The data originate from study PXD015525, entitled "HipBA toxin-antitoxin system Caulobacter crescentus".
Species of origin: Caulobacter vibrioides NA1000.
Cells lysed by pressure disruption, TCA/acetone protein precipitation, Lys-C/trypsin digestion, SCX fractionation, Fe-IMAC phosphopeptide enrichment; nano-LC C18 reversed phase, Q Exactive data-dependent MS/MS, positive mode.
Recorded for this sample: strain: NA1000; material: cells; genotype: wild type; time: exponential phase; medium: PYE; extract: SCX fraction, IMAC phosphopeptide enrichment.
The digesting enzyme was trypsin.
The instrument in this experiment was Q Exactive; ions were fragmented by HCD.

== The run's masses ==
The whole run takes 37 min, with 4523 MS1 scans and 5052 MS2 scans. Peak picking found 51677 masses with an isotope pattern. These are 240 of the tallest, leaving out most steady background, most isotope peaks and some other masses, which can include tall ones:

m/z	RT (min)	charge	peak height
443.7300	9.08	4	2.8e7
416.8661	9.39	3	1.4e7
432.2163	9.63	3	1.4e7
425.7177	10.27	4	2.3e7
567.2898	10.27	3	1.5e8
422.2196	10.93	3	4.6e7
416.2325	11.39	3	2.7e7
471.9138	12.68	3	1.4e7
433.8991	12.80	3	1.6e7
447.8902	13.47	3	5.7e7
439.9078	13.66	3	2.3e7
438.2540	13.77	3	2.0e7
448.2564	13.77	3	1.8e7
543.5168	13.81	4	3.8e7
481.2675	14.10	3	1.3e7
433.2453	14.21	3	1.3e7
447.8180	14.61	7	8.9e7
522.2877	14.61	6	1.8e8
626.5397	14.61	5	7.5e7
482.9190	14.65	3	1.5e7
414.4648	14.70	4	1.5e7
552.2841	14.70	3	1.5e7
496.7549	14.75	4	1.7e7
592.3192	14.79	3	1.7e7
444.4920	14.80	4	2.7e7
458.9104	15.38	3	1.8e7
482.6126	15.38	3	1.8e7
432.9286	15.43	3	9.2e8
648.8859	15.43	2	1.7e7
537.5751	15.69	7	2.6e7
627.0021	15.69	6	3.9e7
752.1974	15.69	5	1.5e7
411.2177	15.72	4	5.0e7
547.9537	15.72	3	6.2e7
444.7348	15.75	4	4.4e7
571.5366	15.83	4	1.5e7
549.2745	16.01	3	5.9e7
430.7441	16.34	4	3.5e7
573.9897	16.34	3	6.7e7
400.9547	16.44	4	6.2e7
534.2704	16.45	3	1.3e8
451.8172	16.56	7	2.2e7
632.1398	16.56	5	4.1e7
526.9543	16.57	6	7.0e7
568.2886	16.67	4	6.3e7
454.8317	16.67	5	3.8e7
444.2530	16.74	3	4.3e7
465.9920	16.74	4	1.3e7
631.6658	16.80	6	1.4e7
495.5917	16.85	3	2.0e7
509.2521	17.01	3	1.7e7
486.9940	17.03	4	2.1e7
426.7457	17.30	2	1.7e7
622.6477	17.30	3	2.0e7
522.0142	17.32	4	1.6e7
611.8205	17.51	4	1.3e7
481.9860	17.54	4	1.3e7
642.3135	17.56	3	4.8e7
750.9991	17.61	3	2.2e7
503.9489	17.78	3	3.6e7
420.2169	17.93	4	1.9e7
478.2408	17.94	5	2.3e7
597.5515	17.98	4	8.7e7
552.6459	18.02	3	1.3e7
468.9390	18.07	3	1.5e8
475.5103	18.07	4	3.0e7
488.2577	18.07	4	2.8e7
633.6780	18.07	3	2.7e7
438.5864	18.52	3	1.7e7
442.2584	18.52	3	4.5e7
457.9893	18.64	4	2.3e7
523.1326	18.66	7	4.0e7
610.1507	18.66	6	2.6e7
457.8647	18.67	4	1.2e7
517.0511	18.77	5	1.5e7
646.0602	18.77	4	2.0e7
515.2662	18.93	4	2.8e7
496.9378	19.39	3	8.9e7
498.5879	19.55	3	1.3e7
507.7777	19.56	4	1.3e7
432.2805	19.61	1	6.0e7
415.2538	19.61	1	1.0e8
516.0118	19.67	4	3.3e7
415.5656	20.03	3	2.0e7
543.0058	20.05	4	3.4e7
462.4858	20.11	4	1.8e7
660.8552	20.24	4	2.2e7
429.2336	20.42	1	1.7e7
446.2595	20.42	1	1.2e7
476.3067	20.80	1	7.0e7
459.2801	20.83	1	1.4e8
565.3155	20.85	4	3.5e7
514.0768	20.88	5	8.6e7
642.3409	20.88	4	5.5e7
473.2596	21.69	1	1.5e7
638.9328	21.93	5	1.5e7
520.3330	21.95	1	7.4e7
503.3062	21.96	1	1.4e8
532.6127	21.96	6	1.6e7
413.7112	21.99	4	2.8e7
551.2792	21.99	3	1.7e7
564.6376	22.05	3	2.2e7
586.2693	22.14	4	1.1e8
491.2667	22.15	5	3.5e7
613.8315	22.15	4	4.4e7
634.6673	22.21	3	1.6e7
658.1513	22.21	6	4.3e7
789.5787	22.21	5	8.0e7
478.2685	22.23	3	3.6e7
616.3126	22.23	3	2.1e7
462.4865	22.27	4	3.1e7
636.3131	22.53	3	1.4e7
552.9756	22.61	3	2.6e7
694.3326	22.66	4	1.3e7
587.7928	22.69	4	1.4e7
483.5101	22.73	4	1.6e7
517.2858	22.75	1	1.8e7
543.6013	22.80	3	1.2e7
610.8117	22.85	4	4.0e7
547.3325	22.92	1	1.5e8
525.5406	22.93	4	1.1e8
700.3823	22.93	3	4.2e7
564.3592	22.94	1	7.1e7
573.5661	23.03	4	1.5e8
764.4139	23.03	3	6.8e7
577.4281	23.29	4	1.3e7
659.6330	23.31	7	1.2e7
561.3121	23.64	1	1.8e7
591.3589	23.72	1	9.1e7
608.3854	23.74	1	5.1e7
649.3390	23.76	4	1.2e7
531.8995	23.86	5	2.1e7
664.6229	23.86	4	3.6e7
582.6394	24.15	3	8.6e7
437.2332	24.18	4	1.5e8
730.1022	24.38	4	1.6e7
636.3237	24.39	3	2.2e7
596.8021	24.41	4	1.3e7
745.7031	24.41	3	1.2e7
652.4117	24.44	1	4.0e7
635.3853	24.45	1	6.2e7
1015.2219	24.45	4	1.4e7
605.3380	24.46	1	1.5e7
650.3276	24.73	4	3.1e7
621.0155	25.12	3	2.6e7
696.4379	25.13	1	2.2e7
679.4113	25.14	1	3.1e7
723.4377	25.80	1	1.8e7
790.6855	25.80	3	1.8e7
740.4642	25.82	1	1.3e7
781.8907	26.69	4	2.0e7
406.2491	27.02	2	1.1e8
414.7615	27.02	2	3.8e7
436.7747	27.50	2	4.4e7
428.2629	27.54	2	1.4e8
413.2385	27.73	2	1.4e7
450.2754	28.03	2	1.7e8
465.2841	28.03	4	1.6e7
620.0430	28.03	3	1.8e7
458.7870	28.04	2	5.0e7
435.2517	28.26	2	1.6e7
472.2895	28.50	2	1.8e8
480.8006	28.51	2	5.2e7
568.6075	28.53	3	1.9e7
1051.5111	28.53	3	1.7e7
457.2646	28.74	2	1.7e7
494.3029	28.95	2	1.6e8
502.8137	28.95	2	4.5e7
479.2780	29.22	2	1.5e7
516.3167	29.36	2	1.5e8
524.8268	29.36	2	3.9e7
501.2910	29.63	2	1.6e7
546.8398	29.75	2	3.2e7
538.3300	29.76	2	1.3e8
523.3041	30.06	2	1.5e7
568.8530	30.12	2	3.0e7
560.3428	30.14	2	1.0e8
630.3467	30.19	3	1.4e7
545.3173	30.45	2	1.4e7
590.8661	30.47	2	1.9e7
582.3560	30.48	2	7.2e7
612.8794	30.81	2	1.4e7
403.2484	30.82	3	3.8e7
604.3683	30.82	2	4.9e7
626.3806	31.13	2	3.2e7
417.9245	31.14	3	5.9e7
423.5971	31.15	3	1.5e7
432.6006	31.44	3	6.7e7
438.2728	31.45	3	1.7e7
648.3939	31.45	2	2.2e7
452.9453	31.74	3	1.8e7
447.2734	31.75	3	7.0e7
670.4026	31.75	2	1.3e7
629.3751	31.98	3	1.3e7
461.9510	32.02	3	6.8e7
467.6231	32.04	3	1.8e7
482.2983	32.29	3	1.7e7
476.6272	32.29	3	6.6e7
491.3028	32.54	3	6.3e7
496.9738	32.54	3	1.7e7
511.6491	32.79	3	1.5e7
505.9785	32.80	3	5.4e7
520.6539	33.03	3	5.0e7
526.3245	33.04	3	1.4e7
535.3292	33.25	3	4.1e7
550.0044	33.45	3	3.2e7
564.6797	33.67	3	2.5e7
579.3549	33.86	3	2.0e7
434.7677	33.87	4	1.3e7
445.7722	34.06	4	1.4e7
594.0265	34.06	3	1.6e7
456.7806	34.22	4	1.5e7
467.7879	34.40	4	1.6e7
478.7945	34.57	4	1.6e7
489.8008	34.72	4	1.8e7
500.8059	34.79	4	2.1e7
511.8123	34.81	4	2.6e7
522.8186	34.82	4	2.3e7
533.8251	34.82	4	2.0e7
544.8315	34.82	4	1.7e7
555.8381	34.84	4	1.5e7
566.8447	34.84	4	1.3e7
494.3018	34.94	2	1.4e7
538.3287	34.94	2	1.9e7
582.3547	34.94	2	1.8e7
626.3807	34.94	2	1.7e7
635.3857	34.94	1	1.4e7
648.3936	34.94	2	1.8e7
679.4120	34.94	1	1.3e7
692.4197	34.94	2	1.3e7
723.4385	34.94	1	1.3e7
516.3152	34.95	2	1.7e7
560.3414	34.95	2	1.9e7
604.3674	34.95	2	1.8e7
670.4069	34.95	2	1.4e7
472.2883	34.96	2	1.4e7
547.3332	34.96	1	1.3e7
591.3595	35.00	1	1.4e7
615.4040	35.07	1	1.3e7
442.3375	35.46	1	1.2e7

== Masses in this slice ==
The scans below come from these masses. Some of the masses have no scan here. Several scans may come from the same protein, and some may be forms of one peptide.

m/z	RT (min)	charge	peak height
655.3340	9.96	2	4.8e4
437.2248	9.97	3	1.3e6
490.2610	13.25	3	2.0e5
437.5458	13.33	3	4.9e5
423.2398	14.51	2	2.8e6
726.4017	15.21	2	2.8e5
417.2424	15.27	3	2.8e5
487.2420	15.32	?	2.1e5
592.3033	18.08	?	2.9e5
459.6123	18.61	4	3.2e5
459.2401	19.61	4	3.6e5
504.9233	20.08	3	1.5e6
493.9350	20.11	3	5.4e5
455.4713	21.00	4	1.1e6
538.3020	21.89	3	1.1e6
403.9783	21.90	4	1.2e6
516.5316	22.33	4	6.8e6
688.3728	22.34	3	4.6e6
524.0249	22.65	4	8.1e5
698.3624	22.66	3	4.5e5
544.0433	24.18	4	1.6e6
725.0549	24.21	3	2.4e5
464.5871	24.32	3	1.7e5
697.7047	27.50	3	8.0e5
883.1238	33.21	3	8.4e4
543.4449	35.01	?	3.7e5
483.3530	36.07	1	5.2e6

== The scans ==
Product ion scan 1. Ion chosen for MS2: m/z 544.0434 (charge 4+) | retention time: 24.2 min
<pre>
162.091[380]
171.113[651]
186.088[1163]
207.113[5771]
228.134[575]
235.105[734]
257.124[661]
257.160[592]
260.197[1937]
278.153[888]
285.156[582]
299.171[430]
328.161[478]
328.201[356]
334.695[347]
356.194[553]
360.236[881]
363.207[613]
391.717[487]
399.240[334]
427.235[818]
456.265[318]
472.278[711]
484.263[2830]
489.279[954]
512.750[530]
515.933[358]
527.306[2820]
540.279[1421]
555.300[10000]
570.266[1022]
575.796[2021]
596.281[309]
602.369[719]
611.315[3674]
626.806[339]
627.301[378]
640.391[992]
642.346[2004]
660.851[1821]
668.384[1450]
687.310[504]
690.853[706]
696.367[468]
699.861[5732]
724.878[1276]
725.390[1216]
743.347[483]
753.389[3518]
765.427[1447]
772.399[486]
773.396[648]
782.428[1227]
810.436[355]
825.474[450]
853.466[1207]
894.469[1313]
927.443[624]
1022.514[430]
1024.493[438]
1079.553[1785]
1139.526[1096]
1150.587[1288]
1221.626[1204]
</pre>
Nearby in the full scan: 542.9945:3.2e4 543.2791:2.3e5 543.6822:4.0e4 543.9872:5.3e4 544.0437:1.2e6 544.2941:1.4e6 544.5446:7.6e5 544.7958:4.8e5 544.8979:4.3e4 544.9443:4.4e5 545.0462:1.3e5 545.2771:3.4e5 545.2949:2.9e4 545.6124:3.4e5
What it could be:
1. RAGAAGALGGAVAAGQEYIEGRK (confidence 99%)
Source protein: OAR protein (CCNA_00974, A0A0H3C6X0)
Annotated peaks: 171.113 int(LG), 186.088 int(GQ), 228.134 int(LGG), 257.124 int(AGQ), 278.153 b7++, 285.156 int(GGAV), 299.171 int(GALG), 328.161 int(AAGQ), 334.695 b8++, 360.236 y3, 363.207 b9++, 391.717 b10++, 456.265 a6, 484.263 b6, 489.279 y4, 527.306 a7, 540.279 y9++, 555.300 b7, 575.796 y10++, 611.315 y11++, 640.391 a8, 660.851 y12++, 668.384 b8, 696.367 y13++, 724.878 y14++, 753.389 y15++, 765.427 y6, 782.428 b10, 825.474 a11, 853.466 b11, 894.469 y7, 1079.553 y9, 1150.587 y10, 1221.626 y11

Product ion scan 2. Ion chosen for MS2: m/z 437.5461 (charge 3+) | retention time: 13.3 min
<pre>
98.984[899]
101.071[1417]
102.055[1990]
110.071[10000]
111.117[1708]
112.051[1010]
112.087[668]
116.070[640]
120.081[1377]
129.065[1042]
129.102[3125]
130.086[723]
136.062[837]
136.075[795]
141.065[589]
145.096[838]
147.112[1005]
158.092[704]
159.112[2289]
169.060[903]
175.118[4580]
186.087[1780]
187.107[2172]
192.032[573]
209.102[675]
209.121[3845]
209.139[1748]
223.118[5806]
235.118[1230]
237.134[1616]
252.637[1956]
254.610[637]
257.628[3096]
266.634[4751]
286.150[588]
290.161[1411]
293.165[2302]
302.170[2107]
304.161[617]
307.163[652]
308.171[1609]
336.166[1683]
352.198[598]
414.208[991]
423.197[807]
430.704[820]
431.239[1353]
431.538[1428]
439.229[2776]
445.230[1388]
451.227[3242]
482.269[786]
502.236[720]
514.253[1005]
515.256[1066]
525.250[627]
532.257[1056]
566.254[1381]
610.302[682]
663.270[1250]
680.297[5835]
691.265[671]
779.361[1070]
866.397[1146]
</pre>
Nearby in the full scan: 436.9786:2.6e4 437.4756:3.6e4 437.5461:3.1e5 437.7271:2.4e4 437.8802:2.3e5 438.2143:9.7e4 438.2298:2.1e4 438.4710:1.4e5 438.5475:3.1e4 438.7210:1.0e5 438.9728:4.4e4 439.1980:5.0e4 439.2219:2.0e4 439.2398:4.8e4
What it could be:
1. HVAHSVNDFER (confidence 99%)
Source protein: Uncharacterized protein (CCNA_02377, A0A0H3CAB0)
Annotated peaks: 102.055 E immonium, 110.071 H immonium, 112.087 R-NH3 immonium, 120.081 F immonium, 158.092 y1-NH3, 159.112 int(SV-CO), 175.118 y1, 187.107 int(SV), 209.102 int(AH), 209.139 a2, 223.118 b4++, 237.134 b2, 257.628 b5-H2O++, 266.634 b5++, 286.150 y2-H2O, 290.161 b3-H2O, 304.161 y2, 307.163 b6-H2O++, 308.171 b3, 430.704 b8++, 431.538 precursor-H2O+++, 445.230 b4, 451.227 y3, 502.236 y8++, 514.253 b5-H2O, 532.257 b5, 566.254 y4, 663.270 y5-NH3, 680.297 y5, 779.361 y6, 866.397 y7

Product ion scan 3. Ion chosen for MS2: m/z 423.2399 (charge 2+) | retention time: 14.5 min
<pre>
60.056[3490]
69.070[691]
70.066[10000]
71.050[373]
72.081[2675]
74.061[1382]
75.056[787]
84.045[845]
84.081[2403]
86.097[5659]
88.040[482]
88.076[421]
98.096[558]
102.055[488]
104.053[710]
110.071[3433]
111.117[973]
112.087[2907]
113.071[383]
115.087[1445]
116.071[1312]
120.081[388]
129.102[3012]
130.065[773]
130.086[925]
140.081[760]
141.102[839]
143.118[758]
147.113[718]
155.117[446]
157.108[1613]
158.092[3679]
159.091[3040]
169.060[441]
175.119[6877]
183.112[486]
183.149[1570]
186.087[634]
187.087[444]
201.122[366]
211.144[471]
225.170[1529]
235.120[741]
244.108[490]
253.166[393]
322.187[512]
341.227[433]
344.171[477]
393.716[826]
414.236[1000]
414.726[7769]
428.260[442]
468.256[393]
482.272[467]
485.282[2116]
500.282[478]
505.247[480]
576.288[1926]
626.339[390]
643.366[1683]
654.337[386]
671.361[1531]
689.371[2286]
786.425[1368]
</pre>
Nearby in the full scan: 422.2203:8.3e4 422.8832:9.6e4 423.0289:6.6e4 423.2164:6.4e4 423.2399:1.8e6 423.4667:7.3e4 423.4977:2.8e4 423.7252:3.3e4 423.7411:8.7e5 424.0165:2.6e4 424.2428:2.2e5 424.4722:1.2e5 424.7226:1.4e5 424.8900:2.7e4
What it could be:
1. RLASGWR (confidence 99%)
Source protein: Transcription antitermination protein NusB (nusB, B8H535)
Annotated peaks: 86.097 L/I immonium, 112.087 R-NH3 immonium, 157.108 y1-H2O, 158.092 y1-NH3, 159.091 W immonium, 175.119 y1, 253.166 b2-NH3, 341.227 b3, 344.171 y2-NH3, 414.236 precursor-H2O++, 414.726 precursor-NH3++, 428.260 b4, 468.256 b5-NH3, 485.282 b5, 505.247 y4, 576.288 y5, 643.366 a6, 654.337 b6-NH3, 671.361 b6, 689.371 y6

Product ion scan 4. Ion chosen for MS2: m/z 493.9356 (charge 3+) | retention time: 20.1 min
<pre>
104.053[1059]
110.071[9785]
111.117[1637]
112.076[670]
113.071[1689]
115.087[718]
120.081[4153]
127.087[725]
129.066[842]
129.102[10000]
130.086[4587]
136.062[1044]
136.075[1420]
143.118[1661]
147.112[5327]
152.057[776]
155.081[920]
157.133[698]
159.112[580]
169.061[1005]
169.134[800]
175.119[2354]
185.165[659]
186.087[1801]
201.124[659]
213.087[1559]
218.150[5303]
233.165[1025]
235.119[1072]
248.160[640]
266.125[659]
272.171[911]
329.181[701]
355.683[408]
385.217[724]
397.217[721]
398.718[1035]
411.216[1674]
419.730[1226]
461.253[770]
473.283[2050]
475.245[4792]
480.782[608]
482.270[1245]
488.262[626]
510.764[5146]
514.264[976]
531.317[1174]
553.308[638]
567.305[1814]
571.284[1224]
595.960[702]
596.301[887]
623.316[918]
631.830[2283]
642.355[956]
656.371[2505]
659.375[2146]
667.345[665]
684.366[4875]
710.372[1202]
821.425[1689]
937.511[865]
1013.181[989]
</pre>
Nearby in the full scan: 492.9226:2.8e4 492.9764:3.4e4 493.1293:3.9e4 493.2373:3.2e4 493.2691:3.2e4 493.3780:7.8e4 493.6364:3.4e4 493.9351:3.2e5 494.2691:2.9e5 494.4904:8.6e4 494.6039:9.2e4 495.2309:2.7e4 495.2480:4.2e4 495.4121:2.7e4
What it could be:
1. (fo)-RLSEGLHQAIEAK (confidence 75%)
Source protein: Protein translocase subunit SecA (secA, B8H392), if the peptide is right
Annotated peaks: 110.071 H immonium, 129.102 y1-H2O, 130.086 y1-NH3, 147.112 y1, 201.124 y2-NH3, 218.150 y2, 266.125 int(HQ), 329.181 y3-H2O, 385.217 b3, 398.718 y7++, 411.216 b7++, 475.245 b8++, 488.262 precursor-NH3+++, 510.764 b9++, 514.264 b4, 531.317 y5, 567.305 b10++, 571.284 b5, 623.316 b11-NH3++, 631.830 b11++, 656.371 a6, 659.375 y6, 667.345 b12++, 684.366 b6, 821.425 b7

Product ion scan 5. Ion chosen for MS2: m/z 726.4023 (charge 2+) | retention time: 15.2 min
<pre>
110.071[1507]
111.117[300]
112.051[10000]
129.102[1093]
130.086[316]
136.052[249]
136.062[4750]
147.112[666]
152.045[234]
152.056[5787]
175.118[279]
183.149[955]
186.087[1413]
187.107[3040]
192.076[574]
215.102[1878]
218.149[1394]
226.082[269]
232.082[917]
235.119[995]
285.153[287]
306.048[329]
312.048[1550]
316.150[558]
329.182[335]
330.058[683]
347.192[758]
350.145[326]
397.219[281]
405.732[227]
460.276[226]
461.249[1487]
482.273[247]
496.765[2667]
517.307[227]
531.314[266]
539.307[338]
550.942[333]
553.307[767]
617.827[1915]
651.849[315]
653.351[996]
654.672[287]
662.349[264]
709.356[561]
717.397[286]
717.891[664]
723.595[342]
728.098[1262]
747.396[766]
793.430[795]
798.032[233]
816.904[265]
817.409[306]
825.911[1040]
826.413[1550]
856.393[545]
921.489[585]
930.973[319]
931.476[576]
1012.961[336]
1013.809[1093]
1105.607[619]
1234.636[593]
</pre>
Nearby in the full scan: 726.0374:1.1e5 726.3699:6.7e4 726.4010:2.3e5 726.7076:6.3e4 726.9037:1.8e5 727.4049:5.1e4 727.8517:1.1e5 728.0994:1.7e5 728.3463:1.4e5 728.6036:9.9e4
What it could be:
1. RLSEGLHQAIEAK (confidence 99%)
Source protein: Protein translocase subunit SecA (secA, B8H392)
Annotated peaks: 110.071 H immonium, 129.102 y1-H2O, 130.086 y1-NH3, 147.112 y1, 218.149 y2, 329.182 y3-H2O, 347.192 y3, 397.219 b7++, 460.276 y4, 461.249 b8++, 496.765 b9++, 531.314 y5, 553.307 b10++, 617.827 b11++, 653.351 b12++, 717.397 precursor-H2O++, 717.891 precursor-NH3++, 793.430 b7, 921.489 b8, 1105.607 b10

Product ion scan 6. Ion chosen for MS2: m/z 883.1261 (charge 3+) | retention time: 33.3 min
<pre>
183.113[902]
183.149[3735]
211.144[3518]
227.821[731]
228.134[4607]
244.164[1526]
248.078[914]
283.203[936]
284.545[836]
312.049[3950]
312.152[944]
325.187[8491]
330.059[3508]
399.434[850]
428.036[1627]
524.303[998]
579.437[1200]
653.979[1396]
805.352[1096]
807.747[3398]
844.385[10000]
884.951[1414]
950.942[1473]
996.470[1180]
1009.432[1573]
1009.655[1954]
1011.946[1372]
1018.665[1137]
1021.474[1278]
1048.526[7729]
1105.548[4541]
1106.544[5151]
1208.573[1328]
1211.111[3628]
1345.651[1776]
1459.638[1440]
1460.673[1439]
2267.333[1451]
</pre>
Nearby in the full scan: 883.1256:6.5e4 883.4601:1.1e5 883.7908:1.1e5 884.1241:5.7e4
What it could be:
1. INPLNPVDLVIDHSVMVDNFGNPK (confidence 90%)
Source protein: Aconitate hydratase (acnA, A0A0H3CE29)
Annotated peaks: 228.134 b2, 244.164 y2, 312.152 int(PVD), 325.187 b3, 524.303 int(PVDLV), 1021.474 y9, 1048.526 y19++, 1105.548 y20++

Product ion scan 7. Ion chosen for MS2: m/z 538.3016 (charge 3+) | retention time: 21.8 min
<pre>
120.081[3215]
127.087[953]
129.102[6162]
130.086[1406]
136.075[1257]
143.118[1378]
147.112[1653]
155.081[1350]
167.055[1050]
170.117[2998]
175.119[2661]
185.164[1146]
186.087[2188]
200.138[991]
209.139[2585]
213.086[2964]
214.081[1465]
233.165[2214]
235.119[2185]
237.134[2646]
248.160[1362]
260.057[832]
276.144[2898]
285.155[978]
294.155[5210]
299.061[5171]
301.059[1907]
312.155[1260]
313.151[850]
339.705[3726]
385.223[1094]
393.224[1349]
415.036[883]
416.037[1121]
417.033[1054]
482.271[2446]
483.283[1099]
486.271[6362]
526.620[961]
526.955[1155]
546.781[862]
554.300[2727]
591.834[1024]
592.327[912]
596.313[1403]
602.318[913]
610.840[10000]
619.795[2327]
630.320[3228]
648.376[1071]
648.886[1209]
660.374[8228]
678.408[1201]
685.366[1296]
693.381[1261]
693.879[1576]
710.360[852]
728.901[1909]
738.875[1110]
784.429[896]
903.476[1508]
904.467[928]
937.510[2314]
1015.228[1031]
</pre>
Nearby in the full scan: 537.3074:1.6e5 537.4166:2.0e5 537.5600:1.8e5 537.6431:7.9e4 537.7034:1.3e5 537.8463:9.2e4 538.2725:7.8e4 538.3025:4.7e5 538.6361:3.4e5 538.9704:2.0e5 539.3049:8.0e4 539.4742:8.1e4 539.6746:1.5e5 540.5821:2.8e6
What it could be:
1. GVHVITVNDYLARR (confidence 90%)
Source protein: Protein translocase subunit SecA (secA, B8H392)
Annotated peaks: 129.102 a2, 136.075 Y immonium, 175.119 y1, 276.144 b3-H2O, 294.155 b3, 339.705 y5++, 393.224 b4, 486.271 y12+++, 554.300 y9++, 610.840 y10++, 660.374 y11++, 678.408 y5, 728.901 y12++

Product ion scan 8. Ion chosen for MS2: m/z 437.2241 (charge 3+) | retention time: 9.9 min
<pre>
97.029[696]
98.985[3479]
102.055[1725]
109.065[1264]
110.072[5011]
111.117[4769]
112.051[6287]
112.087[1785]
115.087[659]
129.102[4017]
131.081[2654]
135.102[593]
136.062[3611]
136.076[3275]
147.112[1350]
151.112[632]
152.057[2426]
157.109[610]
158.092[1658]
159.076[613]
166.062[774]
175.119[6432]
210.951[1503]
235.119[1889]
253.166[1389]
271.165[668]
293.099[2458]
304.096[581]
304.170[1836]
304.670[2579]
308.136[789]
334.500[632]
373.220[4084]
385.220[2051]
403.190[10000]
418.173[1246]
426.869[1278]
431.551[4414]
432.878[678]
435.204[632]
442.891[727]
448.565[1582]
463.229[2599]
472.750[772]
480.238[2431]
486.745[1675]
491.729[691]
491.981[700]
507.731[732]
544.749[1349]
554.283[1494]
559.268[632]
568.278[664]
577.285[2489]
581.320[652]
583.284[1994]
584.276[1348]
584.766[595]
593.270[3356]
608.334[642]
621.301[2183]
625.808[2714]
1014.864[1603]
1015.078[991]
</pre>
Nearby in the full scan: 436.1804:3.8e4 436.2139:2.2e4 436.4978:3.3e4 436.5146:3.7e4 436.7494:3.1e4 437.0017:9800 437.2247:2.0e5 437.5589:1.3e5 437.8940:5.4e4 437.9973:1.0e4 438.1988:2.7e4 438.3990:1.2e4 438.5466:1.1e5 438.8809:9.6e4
What it could be:
1. RIDRGEGSTYR (confidence 99%)
Source protein: Chromosome partition protein Smc (smc, B8GZ28)
Annotated peaks: 102.055 E immonium, 112.087 R-NH3 immonium, 136.076 Y immonium, 157.109 y1-H2O, 158.092 y1-NH3, 175.119 y1, 253.166 b2-NH3, 271.165 b4++, 385.220 b3, 431.551 precursor-NH3+++, 463.229 y8++, 486.745 b9++, 559.268 b10-H2O++, 568.278 b10++, 577.285 y10++, 581.320 b5-NH3, 583.284 y5

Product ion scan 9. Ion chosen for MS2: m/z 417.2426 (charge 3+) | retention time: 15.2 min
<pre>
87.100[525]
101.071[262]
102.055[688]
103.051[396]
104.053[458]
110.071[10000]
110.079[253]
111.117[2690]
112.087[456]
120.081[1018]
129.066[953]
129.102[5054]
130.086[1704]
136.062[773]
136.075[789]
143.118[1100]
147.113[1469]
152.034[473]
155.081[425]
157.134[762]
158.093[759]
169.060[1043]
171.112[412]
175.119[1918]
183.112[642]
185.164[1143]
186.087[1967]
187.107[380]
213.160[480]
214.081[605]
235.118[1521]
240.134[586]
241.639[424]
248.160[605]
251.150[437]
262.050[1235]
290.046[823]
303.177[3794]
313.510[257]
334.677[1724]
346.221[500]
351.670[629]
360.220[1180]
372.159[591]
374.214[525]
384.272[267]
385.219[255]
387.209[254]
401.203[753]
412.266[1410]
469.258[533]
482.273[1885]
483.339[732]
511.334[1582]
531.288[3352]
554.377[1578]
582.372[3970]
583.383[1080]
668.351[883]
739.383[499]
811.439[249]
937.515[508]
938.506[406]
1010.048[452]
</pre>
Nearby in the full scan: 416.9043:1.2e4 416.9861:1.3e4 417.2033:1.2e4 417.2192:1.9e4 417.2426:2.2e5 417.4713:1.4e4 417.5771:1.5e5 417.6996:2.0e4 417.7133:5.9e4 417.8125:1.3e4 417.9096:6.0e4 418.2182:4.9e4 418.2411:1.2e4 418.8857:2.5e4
What it could be:
1. RAALVAHLDGAR (confidence 99%)
Source protein: Chromosome partition protein Smc (smc, B8GZ28)
Annotated peaks: 101.071 int(GA-CO), 110.071 H immonium, 112.087 R-NH3 immonium, 129.066 int(GA), 143.118 int(VA-CO), 158.093 y1-NH3, 171.112 int(VA), 175.119 y1, 185.164 int(LV-CO), 213.160 int(LV), 251.150 int(HL), 303.177 y3, 334.677 y6++, 360.220 b7++, 384.272 a4, 412.266 b4, 483.339 a5, 511.334 b5, 531.288 y5, 554.377 a6, 582.372 b6, 668.351 y6, 739.383 y7

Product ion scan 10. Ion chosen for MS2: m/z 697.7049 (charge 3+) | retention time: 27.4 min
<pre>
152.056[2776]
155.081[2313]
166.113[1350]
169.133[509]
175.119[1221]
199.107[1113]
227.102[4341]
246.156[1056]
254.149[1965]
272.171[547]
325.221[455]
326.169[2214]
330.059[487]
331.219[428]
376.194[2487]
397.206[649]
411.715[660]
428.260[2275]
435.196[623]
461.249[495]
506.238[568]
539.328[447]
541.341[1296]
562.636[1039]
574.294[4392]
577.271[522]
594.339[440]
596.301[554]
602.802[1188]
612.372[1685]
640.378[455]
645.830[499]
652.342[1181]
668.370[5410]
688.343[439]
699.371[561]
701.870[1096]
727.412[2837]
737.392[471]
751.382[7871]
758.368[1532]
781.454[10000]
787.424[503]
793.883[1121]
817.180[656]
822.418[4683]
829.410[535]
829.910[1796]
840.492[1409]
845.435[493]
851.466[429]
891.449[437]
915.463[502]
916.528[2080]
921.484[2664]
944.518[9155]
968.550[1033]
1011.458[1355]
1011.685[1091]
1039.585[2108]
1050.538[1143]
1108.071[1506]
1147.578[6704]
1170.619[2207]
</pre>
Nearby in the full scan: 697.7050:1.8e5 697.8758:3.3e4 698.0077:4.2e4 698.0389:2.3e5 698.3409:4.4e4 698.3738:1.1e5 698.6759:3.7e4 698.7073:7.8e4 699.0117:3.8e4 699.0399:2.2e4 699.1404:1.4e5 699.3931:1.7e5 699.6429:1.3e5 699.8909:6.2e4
What it could be: unassigned

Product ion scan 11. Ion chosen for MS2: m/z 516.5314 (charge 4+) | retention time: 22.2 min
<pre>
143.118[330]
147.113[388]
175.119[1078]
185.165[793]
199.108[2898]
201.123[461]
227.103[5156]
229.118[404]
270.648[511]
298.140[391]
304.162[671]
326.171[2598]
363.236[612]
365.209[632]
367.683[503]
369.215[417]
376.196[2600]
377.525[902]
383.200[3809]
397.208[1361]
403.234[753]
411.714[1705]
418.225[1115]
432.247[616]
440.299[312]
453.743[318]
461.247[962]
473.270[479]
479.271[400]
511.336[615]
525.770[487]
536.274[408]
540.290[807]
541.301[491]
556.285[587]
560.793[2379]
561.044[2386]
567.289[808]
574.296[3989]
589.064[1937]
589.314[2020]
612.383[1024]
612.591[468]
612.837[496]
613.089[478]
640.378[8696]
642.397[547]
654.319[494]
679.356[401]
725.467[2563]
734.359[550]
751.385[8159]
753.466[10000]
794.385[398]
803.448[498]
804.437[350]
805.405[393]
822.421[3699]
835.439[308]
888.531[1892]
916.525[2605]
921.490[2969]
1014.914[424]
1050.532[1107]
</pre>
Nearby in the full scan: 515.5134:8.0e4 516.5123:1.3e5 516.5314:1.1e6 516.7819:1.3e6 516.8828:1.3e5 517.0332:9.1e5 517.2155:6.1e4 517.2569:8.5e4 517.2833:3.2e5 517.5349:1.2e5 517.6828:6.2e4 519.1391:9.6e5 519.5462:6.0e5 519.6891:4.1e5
What it could be:
1. GRIIAELYPEVAPNHVER (confidence 99%)
Source protein: Peptidyl-prolyl cis-trans isomerase (CCNA_01653, A0A0H3C9Y1)
Annotated peaks: 175.119 y1, 199.108 int(PE-CO), 201.123 int(EV-CO), 227.103 int(PE), 229.118 int(EV), 270.648 y4++, 304.162 y2, 326.171 int(PEV), 367.683 y6-NH3++, 376.196 y6++, 383.200 y10+++, 397.208 int(PEVA), 403.234 y3, 411.714 y7++, 440.299 b4, 461.247 y8++, 511.336 b5, 525.770 y9++, 540.290 y4, 574.296 y10++, 612.383 a6, 612.837 b11-NH3++, 640.378 b6, 725.467 a7, 734.359 y6-NH3, 751.385 y6, 753.466 b7, 822.421 y7, 888.531 a8, 916.525 b8, 921.490 y8, 1050.532 y9

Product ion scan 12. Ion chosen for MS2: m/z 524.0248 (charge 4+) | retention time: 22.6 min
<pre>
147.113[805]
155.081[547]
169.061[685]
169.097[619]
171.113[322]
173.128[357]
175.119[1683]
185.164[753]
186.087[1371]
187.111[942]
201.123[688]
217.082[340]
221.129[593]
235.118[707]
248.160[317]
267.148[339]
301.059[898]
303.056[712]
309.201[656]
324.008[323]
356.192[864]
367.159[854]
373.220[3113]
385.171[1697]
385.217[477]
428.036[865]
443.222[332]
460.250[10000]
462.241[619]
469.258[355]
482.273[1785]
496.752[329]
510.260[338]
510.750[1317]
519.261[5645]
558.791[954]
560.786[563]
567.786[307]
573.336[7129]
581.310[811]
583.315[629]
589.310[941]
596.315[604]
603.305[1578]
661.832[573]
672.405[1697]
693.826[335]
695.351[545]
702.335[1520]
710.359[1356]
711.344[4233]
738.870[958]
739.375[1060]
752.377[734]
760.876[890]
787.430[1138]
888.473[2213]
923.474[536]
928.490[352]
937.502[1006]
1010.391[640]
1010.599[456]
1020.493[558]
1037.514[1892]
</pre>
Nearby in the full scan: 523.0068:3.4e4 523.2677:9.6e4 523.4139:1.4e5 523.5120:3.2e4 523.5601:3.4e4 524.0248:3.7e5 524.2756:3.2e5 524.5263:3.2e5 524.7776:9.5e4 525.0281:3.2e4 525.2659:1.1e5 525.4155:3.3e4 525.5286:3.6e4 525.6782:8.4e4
What it could be:
1. KRDQFTFNPATDVISPTR (confidence 99%)
Source protein: OAR protein (CCNA_00974, A0A0H3C6X0)
Annotated peaks: 169.097 int(PA), 173.128 int(IS-CO), 175.119 y1, 187.111 y3++, 201.123 int(IS), 217.082 int(TD), 356.192 y3-NH3, 373.220 y3, 385.171 int(PATD), 385.217 y7-H2O++, 443.222 y4-NH3, 460.250 y4, 462.241 b7++, 510.260 b8-H2O++, 510.750 b8-NH3++, 519.261 b8++, 567.786 b9++, 573.336 y5, 603.305 b10++, 672.405 y6, 702.335 b12-H2O++, 711.344 b12++, 760.876 b13++, 787.430 y7, 888.473 y8, 923.474 b7, 1020.493 b8-NH3, 1037.514 b8

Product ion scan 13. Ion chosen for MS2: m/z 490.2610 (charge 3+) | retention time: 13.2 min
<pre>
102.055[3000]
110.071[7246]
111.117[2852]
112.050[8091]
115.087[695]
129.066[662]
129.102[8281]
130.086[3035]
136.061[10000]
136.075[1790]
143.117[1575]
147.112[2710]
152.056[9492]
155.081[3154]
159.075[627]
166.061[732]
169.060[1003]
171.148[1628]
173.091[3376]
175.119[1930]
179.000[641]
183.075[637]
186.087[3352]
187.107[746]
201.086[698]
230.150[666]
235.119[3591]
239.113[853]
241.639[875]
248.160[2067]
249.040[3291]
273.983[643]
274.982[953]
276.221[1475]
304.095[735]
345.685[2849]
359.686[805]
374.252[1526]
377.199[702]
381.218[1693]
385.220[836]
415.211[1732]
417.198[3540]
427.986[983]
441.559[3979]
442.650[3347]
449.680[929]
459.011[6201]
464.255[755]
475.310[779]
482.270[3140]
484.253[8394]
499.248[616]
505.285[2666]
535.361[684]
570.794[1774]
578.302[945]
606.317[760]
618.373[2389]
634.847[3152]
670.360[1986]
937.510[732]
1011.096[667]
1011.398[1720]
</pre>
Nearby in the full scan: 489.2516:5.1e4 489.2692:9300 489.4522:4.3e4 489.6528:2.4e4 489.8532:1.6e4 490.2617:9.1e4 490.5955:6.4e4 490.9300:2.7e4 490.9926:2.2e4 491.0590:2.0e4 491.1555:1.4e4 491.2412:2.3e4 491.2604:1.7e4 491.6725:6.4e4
What it could be:
1. EALERHDLMARK (confidence 99%)
Source protein: Ribosomal RNA small subunit methyltransferase A (rsmA, A0A0H3C862)
Annotated peaks: 102.055 a1, 110.071 H immonium, 129.102 y1-H2O, 130.086 y1-NH3, 147.112 y1, 173.091 a2, 183.075 b2-H2O, 201.086 b2, 359.686 b6-H2O++, 374.252 y3, 417.198 b7-H2O++, 484.253 precursor-H2O+++, 505.285 y4, 578.302 y9++, 618.373 y5, 634.847 y10++, 670.360 y11++

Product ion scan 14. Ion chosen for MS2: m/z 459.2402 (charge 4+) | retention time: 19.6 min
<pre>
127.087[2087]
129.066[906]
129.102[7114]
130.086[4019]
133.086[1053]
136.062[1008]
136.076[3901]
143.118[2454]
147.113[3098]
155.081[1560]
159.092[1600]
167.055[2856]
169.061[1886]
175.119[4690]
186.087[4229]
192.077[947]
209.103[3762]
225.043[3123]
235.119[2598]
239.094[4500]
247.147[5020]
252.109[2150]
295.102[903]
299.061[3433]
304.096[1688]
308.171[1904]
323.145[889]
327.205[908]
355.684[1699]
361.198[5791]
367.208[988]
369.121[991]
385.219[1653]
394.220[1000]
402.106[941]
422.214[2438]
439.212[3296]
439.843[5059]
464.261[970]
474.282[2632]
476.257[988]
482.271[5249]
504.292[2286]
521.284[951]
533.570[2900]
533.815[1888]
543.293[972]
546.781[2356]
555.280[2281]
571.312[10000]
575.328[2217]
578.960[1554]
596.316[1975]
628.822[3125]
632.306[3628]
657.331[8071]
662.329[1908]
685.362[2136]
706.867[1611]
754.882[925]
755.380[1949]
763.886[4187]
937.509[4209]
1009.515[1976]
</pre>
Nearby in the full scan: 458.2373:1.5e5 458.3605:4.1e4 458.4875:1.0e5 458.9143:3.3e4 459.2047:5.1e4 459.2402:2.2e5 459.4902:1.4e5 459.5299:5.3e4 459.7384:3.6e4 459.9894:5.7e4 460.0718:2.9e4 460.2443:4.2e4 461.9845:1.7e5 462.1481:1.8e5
What it could be:
1. VAHNVGDGVREEPLWR (confidence 99%)
Source protein: DUF1287 domain-containing protein (CCNA_01443, A0A0H3C837)
Annotated peaks: 143.118 a2, 159.092 W immonium, 175.119 y1, 308.171 b3, 323.145 int(AHN), 361.198 y2, 367.208 int(VRE-H2O), 385.219 int(VRE), 394.220 a4, 422.214 b4, 474.282 y3, 521.284 b5, 555.280 y14+++, 571.312 y9++, 578.960 y15+++, 628.822 y10++, 632.306 b12++, 657.331 y11++, 706.867 y12++, 754.882 y13-H2O++, 755.380 y13-NH3++, 763.886 y13++

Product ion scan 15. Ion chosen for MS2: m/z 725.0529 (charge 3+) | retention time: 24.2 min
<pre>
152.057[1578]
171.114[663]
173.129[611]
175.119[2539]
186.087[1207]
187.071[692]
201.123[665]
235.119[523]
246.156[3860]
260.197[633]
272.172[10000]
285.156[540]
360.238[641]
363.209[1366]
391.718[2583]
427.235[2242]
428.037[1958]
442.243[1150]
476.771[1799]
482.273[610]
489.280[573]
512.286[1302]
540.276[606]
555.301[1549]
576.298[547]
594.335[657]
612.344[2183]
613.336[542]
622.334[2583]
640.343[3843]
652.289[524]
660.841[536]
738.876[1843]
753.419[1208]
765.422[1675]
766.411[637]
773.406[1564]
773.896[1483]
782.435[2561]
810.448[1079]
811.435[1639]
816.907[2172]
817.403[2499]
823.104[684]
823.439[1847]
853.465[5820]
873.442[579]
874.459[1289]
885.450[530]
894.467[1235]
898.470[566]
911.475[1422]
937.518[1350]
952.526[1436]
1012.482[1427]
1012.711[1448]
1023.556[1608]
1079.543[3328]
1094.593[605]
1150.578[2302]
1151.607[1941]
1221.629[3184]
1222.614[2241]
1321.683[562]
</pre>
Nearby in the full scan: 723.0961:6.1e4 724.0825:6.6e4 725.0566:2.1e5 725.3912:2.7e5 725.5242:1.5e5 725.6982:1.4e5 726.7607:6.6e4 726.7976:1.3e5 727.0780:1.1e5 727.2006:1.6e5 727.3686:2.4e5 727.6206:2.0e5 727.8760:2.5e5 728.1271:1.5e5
Same neutral mass as scan 1, at another charge and at about the same time. Recurring here: that scan's y4, y6, y7, y9, y9++, y10, y11 and y12++.
What it could be:
1. RAGAAGALGGAVAAGQEYIEGRK (confidence 99%)
Source protein: OAR protein (CCNA_00974, A0A0H3C6X0)
Annotated peaks: 171.114 int(LG), 186.087 int(GQ), 187.071 int(EG), 285.156 int(GGAV), 360.238 y3, 363.209 b9++, 391.718 b10++, 427.235 b5, 476.771 b12++, 489.280 y4, 512.286 b13++, 540.276 y9++, 555.301 b7, 640.343 b16++, 660.841 y12++, 765.422 y6, 782.435 b10, 853.465 b11, 894.467 y7, 898.470 b20-H2O++, 952.526 b12, 1023.556 b13, 1079.543 y9, 1094.593 b14, 1150.578 y10, 1151.607 b15, 1221.629 y11

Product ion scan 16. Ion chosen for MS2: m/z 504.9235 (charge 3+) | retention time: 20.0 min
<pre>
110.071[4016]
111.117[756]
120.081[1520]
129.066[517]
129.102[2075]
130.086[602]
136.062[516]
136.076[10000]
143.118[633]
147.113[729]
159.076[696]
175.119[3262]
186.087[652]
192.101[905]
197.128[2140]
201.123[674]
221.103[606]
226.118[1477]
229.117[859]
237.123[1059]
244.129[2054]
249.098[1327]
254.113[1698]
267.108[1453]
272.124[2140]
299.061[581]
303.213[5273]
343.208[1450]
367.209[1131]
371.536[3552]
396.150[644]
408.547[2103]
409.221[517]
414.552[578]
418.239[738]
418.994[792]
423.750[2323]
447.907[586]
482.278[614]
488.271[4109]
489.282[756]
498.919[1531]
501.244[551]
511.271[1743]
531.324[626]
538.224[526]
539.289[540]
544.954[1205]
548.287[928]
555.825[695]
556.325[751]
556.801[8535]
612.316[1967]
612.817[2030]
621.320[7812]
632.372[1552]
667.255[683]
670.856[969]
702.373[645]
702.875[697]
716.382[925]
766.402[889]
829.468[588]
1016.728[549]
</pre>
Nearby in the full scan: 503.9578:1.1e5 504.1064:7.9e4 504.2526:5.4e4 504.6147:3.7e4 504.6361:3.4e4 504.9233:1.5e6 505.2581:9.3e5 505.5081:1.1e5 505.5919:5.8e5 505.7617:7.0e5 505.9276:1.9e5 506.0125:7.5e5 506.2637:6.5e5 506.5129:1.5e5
What it could be:
1. (fo)-GSVEHEISFRPAR (confidence 80%)
Source protein: Aconitate hydratase (acnA, A0A0H3CE29), if the peptide is right
Annotated peaks: 110.071 H immonium, 120.081 F immonium, 175.119 y1, 201.123 int(IS), 229.117 int(VE), 244.129 a3, 249.098 int(EH-H2O), 254.113 b3-H2O, 267.108 int(EH), 272.124 b3, 343.208 y3, 367.209 y6++, 396.150 int(EHE), 414.552 y10+++, 423.750 y7++, 482.278 y4-NH3, 488.271 y8++, 498.919 precursor-H2O+++, 538.224 b5, 548.287 y9-NH3++, 556.801 y9++, 612.316 y10-H2O++, 612.817 y10-H2O++ isotope, 621.320 y10++, 670.856 y11++, 716.382 y6-NH3, 829.468 y7-NH3

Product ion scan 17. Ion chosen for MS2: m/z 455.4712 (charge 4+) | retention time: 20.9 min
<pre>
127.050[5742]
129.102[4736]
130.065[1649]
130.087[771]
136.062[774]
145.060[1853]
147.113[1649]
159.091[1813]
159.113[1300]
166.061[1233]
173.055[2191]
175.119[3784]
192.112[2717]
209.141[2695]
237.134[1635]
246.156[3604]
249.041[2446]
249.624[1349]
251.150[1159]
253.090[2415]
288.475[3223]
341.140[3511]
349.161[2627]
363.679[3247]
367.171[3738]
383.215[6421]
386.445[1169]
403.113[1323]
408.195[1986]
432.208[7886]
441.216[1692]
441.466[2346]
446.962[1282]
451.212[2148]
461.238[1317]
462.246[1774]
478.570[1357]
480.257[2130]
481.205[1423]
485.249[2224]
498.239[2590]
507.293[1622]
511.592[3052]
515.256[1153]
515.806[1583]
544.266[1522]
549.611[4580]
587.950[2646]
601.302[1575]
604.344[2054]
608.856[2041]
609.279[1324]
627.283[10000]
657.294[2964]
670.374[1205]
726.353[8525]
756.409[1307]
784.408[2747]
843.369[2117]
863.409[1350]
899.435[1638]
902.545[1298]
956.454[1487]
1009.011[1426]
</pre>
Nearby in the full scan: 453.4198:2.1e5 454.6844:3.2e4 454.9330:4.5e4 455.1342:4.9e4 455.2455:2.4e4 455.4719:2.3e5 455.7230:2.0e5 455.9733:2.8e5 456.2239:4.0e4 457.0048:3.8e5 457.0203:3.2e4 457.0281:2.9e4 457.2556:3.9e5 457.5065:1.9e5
What it could be:
1. GDNVRDWLHVEDHAR (confidence 99%)
Source protein: dTDP-glucose 4,6-dehydratase (rfbB, A0A0H3CDX1)
Annotated peaks: 145.060 a2, 159.091 W immonium, 173.055 b2, 175.119 y1, 192.112 y3++, 209.141 int(HV-CO), 237.134 int(HV), 246.156 y2, 249.624 y4++, 251.150 int(LH), 288.475 y7+++, 363.679 y6++, 383.215 y3, 432.208 y7++, 441.216 b11+++, 451.212 precursor-NH3++++, 478.570 y11+++, 481.205 int(HVED), 485.249 int(DNVR), 498.239 y4, 511.592 y12+++, 549.611 y13+++, 587.950 y14+++, 609.279 y5-H2O, 627.283 y5, 657.294 b6, 726.353 y6, 843.369 b7, 863.409 y7, 956.454 b8

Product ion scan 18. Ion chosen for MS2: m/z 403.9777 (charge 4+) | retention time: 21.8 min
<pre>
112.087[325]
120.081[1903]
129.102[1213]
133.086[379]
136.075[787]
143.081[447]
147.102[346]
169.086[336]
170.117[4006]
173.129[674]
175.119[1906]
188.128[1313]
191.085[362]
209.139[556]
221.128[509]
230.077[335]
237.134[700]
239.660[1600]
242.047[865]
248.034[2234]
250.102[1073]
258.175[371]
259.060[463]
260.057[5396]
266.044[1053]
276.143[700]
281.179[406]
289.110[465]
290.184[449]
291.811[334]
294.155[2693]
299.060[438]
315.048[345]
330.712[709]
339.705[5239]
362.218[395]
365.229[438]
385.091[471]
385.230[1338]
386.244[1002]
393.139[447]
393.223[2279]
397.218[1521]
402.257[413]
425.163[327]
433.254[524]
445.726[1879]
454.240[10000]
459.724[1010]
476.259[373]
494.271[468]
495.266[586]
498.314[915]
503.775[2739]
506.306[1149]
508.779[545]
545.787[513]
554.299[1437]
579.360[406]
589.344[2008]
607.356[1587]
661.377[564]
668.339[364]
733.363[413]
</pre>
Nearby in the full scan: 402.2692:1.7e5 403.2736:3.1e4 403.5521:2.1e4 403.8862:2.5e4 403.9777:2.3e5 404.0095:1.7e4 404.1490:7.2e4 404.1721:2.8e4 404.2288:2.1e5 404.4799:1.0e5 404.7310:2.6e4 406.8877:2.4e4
The same neutral mass as scan 7, at another charge and at about the same time. Shared peaks include scan 7's b3, b4, y1, y5++ and y9++.
What it could be:
1. GVHVITVNDYLARR (confidence 99%)
Source protein: Protein translocase subunit SecA (secA, B8H392)
Annotated peaks: 112.087 R-NH3 immonium, 129.102 a2, 136.075 Y immonium, 175.119 y1, 209.139 int(VH-CO), 230.077 int(ND), 237.134 int(VH), 258.175 y4++, 276.143 b3-H2O, 294.155 b3, 339.705 y5++, 365.229 a4, 385.230 y3-NH3, 393.139 int(NDY), 393.223 b4, 397.218 y6++, 402.257 y3, 445.726 y7-NH3++, 454.240 y7++, 495.266 y8-NH3++, 498.314 y4-NH3, 503.775 y8++, 506.306 b5, 545.787 y9-NH3++, 554.299 y9++, 579.360 a6, 589.344 b6-H2O, 607.356 b6, 661.377 y5-NH3

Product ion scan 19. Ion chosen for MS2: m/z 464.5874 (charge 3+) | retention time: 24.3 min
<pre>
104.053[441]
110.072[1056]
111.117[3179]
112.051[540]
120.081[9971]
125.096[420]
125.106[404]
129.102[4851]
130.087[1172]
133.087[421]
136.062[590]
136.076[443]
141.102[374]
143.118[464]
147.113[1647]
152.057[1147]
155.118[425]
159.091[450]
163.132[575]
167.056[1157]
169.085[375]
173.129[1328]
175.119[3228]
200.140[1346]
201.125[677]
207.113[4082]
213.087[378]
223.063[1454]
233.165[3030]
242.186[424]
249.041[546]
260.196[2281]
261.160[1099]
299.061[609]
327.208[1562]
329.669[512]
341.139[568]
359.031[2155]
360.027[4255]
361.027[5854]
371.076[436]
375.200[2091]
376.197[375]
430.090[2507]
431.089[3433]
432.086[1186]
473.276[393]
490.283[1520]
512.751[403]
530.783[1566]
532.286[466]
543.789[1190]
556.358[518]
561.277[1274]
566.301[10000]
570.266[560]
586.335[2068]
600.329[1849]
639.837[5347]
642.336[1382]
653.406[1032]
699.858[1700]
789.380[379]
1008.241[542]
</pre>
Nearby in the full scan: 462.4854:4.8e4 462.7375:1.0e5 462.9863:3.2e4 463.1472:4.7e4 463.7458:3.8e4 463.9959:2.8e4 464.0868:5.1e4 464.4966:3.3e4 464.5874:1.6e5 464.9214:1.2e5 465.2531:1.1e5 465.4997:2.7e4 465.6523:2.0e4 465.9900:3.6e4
What it could be:
1. IFAGERLDAIMR (confidence 90%)
Source protein: Protein translocase subunit SecA (secA, B8H392)
Annotated peaks: 104.053 M immonium, 120.081 F immonium, 175.119 y1, 233.165 a2, 261.160 b2, 490.283 y4, 530.783 y9++, 566.301 y10++, 639.837 y11++

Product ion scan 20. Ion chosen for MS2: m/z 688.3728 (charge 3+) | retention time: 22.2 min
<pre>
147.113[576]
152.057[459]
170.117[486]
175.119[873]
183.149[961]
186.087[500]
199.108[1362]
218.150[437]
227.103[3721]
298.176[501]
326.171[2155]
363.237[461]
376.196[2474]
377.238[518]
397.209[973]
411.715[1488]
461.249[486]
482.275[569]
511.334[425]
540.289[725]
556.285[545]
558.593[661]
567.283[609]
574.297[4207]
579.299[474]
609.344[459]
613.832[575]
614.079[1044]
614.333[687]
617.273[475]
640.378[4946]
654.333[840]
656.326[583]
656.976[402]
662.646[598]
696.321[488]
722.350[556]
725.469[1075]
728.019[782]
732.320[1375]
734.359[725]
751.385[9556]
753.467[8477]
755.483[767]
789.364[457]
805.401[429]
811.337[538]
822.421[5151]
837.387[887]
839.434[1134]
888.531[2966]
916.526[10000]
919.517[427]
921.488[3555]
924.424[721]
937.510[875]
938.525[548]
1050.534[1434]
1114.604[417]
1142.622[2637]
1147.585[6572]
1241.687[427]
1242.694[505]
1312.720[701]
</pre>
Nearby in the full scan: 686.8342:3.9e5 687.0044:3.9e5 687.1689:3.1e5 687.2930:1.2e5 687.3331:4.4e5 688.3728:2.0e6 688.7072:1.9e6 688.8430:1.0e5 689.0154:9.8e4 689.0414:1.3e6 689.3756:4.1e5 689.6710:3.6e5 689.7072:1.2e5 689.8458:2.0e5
Same neutral mass as scan 11, in a different charge state and at about the same time. Recurring here: that scan's y6, y6++, y7, y7++, y8, y8++, y9 and y10++.
What it could be:
1. GRIIAELYPEVAPNHVER (confidence 99%)
Source protein: Peptidyl-prolyl cis-trans isomerase (CCNA_01653, A0A0H3C9Y1)
Annotated peaks: 175.119 y1, 199.108 int(PE-CO), 227.103 int(PE), 326.171 int(PEV), 376.196 y6++, 377.238 b7++, 397.209 int(PEVA), 411.715 y7++, 461.249 y8++, 511.334 b5, 540.289 y4, 574.297 y10++, 640.378 b6, 654.333 y5, 725.469 a7, 734.359 y6-NH3, 751.385 y6, 753.467 b7, 805.401 y7-NH3, 822.421 y7, 888.531 a8, 916.526 b8, 921.488 y8, 1050.534 y9, 1142.622 b10, 1147.585 y10, 1241.687 b11, 1242.694 b11 isotope, 1312.720 b12

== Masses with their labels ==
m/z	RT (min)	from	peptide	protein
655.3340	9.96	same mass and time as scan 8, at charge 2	RIDRGEGSTYR	smc
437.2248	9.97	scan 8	RIDRGEGSTYR	smc
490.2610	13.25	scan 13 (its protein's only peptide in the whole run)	EALERHDLMARK	rsmA (rests on one peptide)
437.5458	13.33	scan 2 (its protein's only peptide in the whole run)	HVAHSVNDFER	Uncharacterized protein (A0A0H3CAB0) (rests on one peptide)
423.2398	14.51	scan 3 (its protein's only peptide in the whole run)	RLASGWR	nusB (rests on one peptide)
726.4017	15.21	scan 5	RLSEGLHQAIEAK	secA
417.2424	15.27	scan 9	RAALVAHLDGAR	smc
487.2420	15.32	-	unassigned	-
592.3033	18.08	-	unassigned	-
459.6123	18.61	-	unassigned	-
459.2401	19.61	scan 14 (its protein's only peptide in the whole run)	VAHNVGDGVREEPLWR	DUF1287 domain-containing protein (A0A0H3C837) (rests on one peptide)
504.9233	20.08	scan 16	(fo)-GSVEHEISFRPAR (uncertain)	acnA, if the peptide is right
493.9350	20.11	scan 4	(fo)-RLSEGLHQAIEAK (uncertain)	secA, if the peptide is right
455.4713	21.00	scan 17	GDNVRDWLHVEDHAR	rfbB
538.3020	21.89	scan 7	GVHVITVNDYLARR	secA
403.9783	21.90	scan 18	GVHVITVNDYLARR	secA
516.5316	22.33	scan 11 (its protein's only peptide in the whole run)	GRIIAELYPEVAPNHVER	Peptidyl-prolyl cis-trans isomerase (A0A0H3C9Y1) (rests on one peptide)
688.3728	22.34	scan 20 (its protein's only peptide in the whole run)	GRIIAELYPEVAPNHVER	Peptidyl-prolyl cis-trans isomerase (A0A0H3C9Y1) (rests on one peptide)
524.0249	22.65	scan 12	KRDQFTFNPATDVISPTR	OAR protein (A0A0H3C6X0)
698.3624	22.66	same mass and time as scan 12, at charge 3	KRDQFTFNPATDVISPTR	OAR protein (A0A0H3C6X0)
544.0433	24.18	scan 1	RAGAAGALGGAVAAGQEYIEGRK	OAR protein (A0A0H3C6X0)
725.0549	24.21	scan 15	RAGAAGALGGAVAAGQEYIEGRK	OAR protein (A0A0H3C6X0)
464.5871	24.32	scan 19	IFAGERLDAIMR	secA
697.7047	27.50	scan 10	unassigned	-
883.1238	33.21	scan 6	INPLNPVDLVIDHSVMVDNFGNPK	acnA
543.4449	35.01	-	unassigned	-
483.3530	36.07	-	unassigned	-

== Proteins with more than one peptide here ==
- Scans 1, 12 and 15: 2 peptides of OAR protein (CCNA_00974, A0A0H3C6X0). These scans cover residues 378-395 and 518-540 of its 1055 residues.
- Scans 5, 7, 18 and 19: 3 peptides of Protein translocase subunit SecA (secA, B8H392). These scans cover residues 124-137, 338-350 and 609-620 of its 923 residues. Scan 4 may belong here too.
- Scans 8 and 9: 2 peptides of Chromosome partition protein Smc (smc, B8GZ28). These scans cover residues 106-116 and 877-888 of its 1147 residues.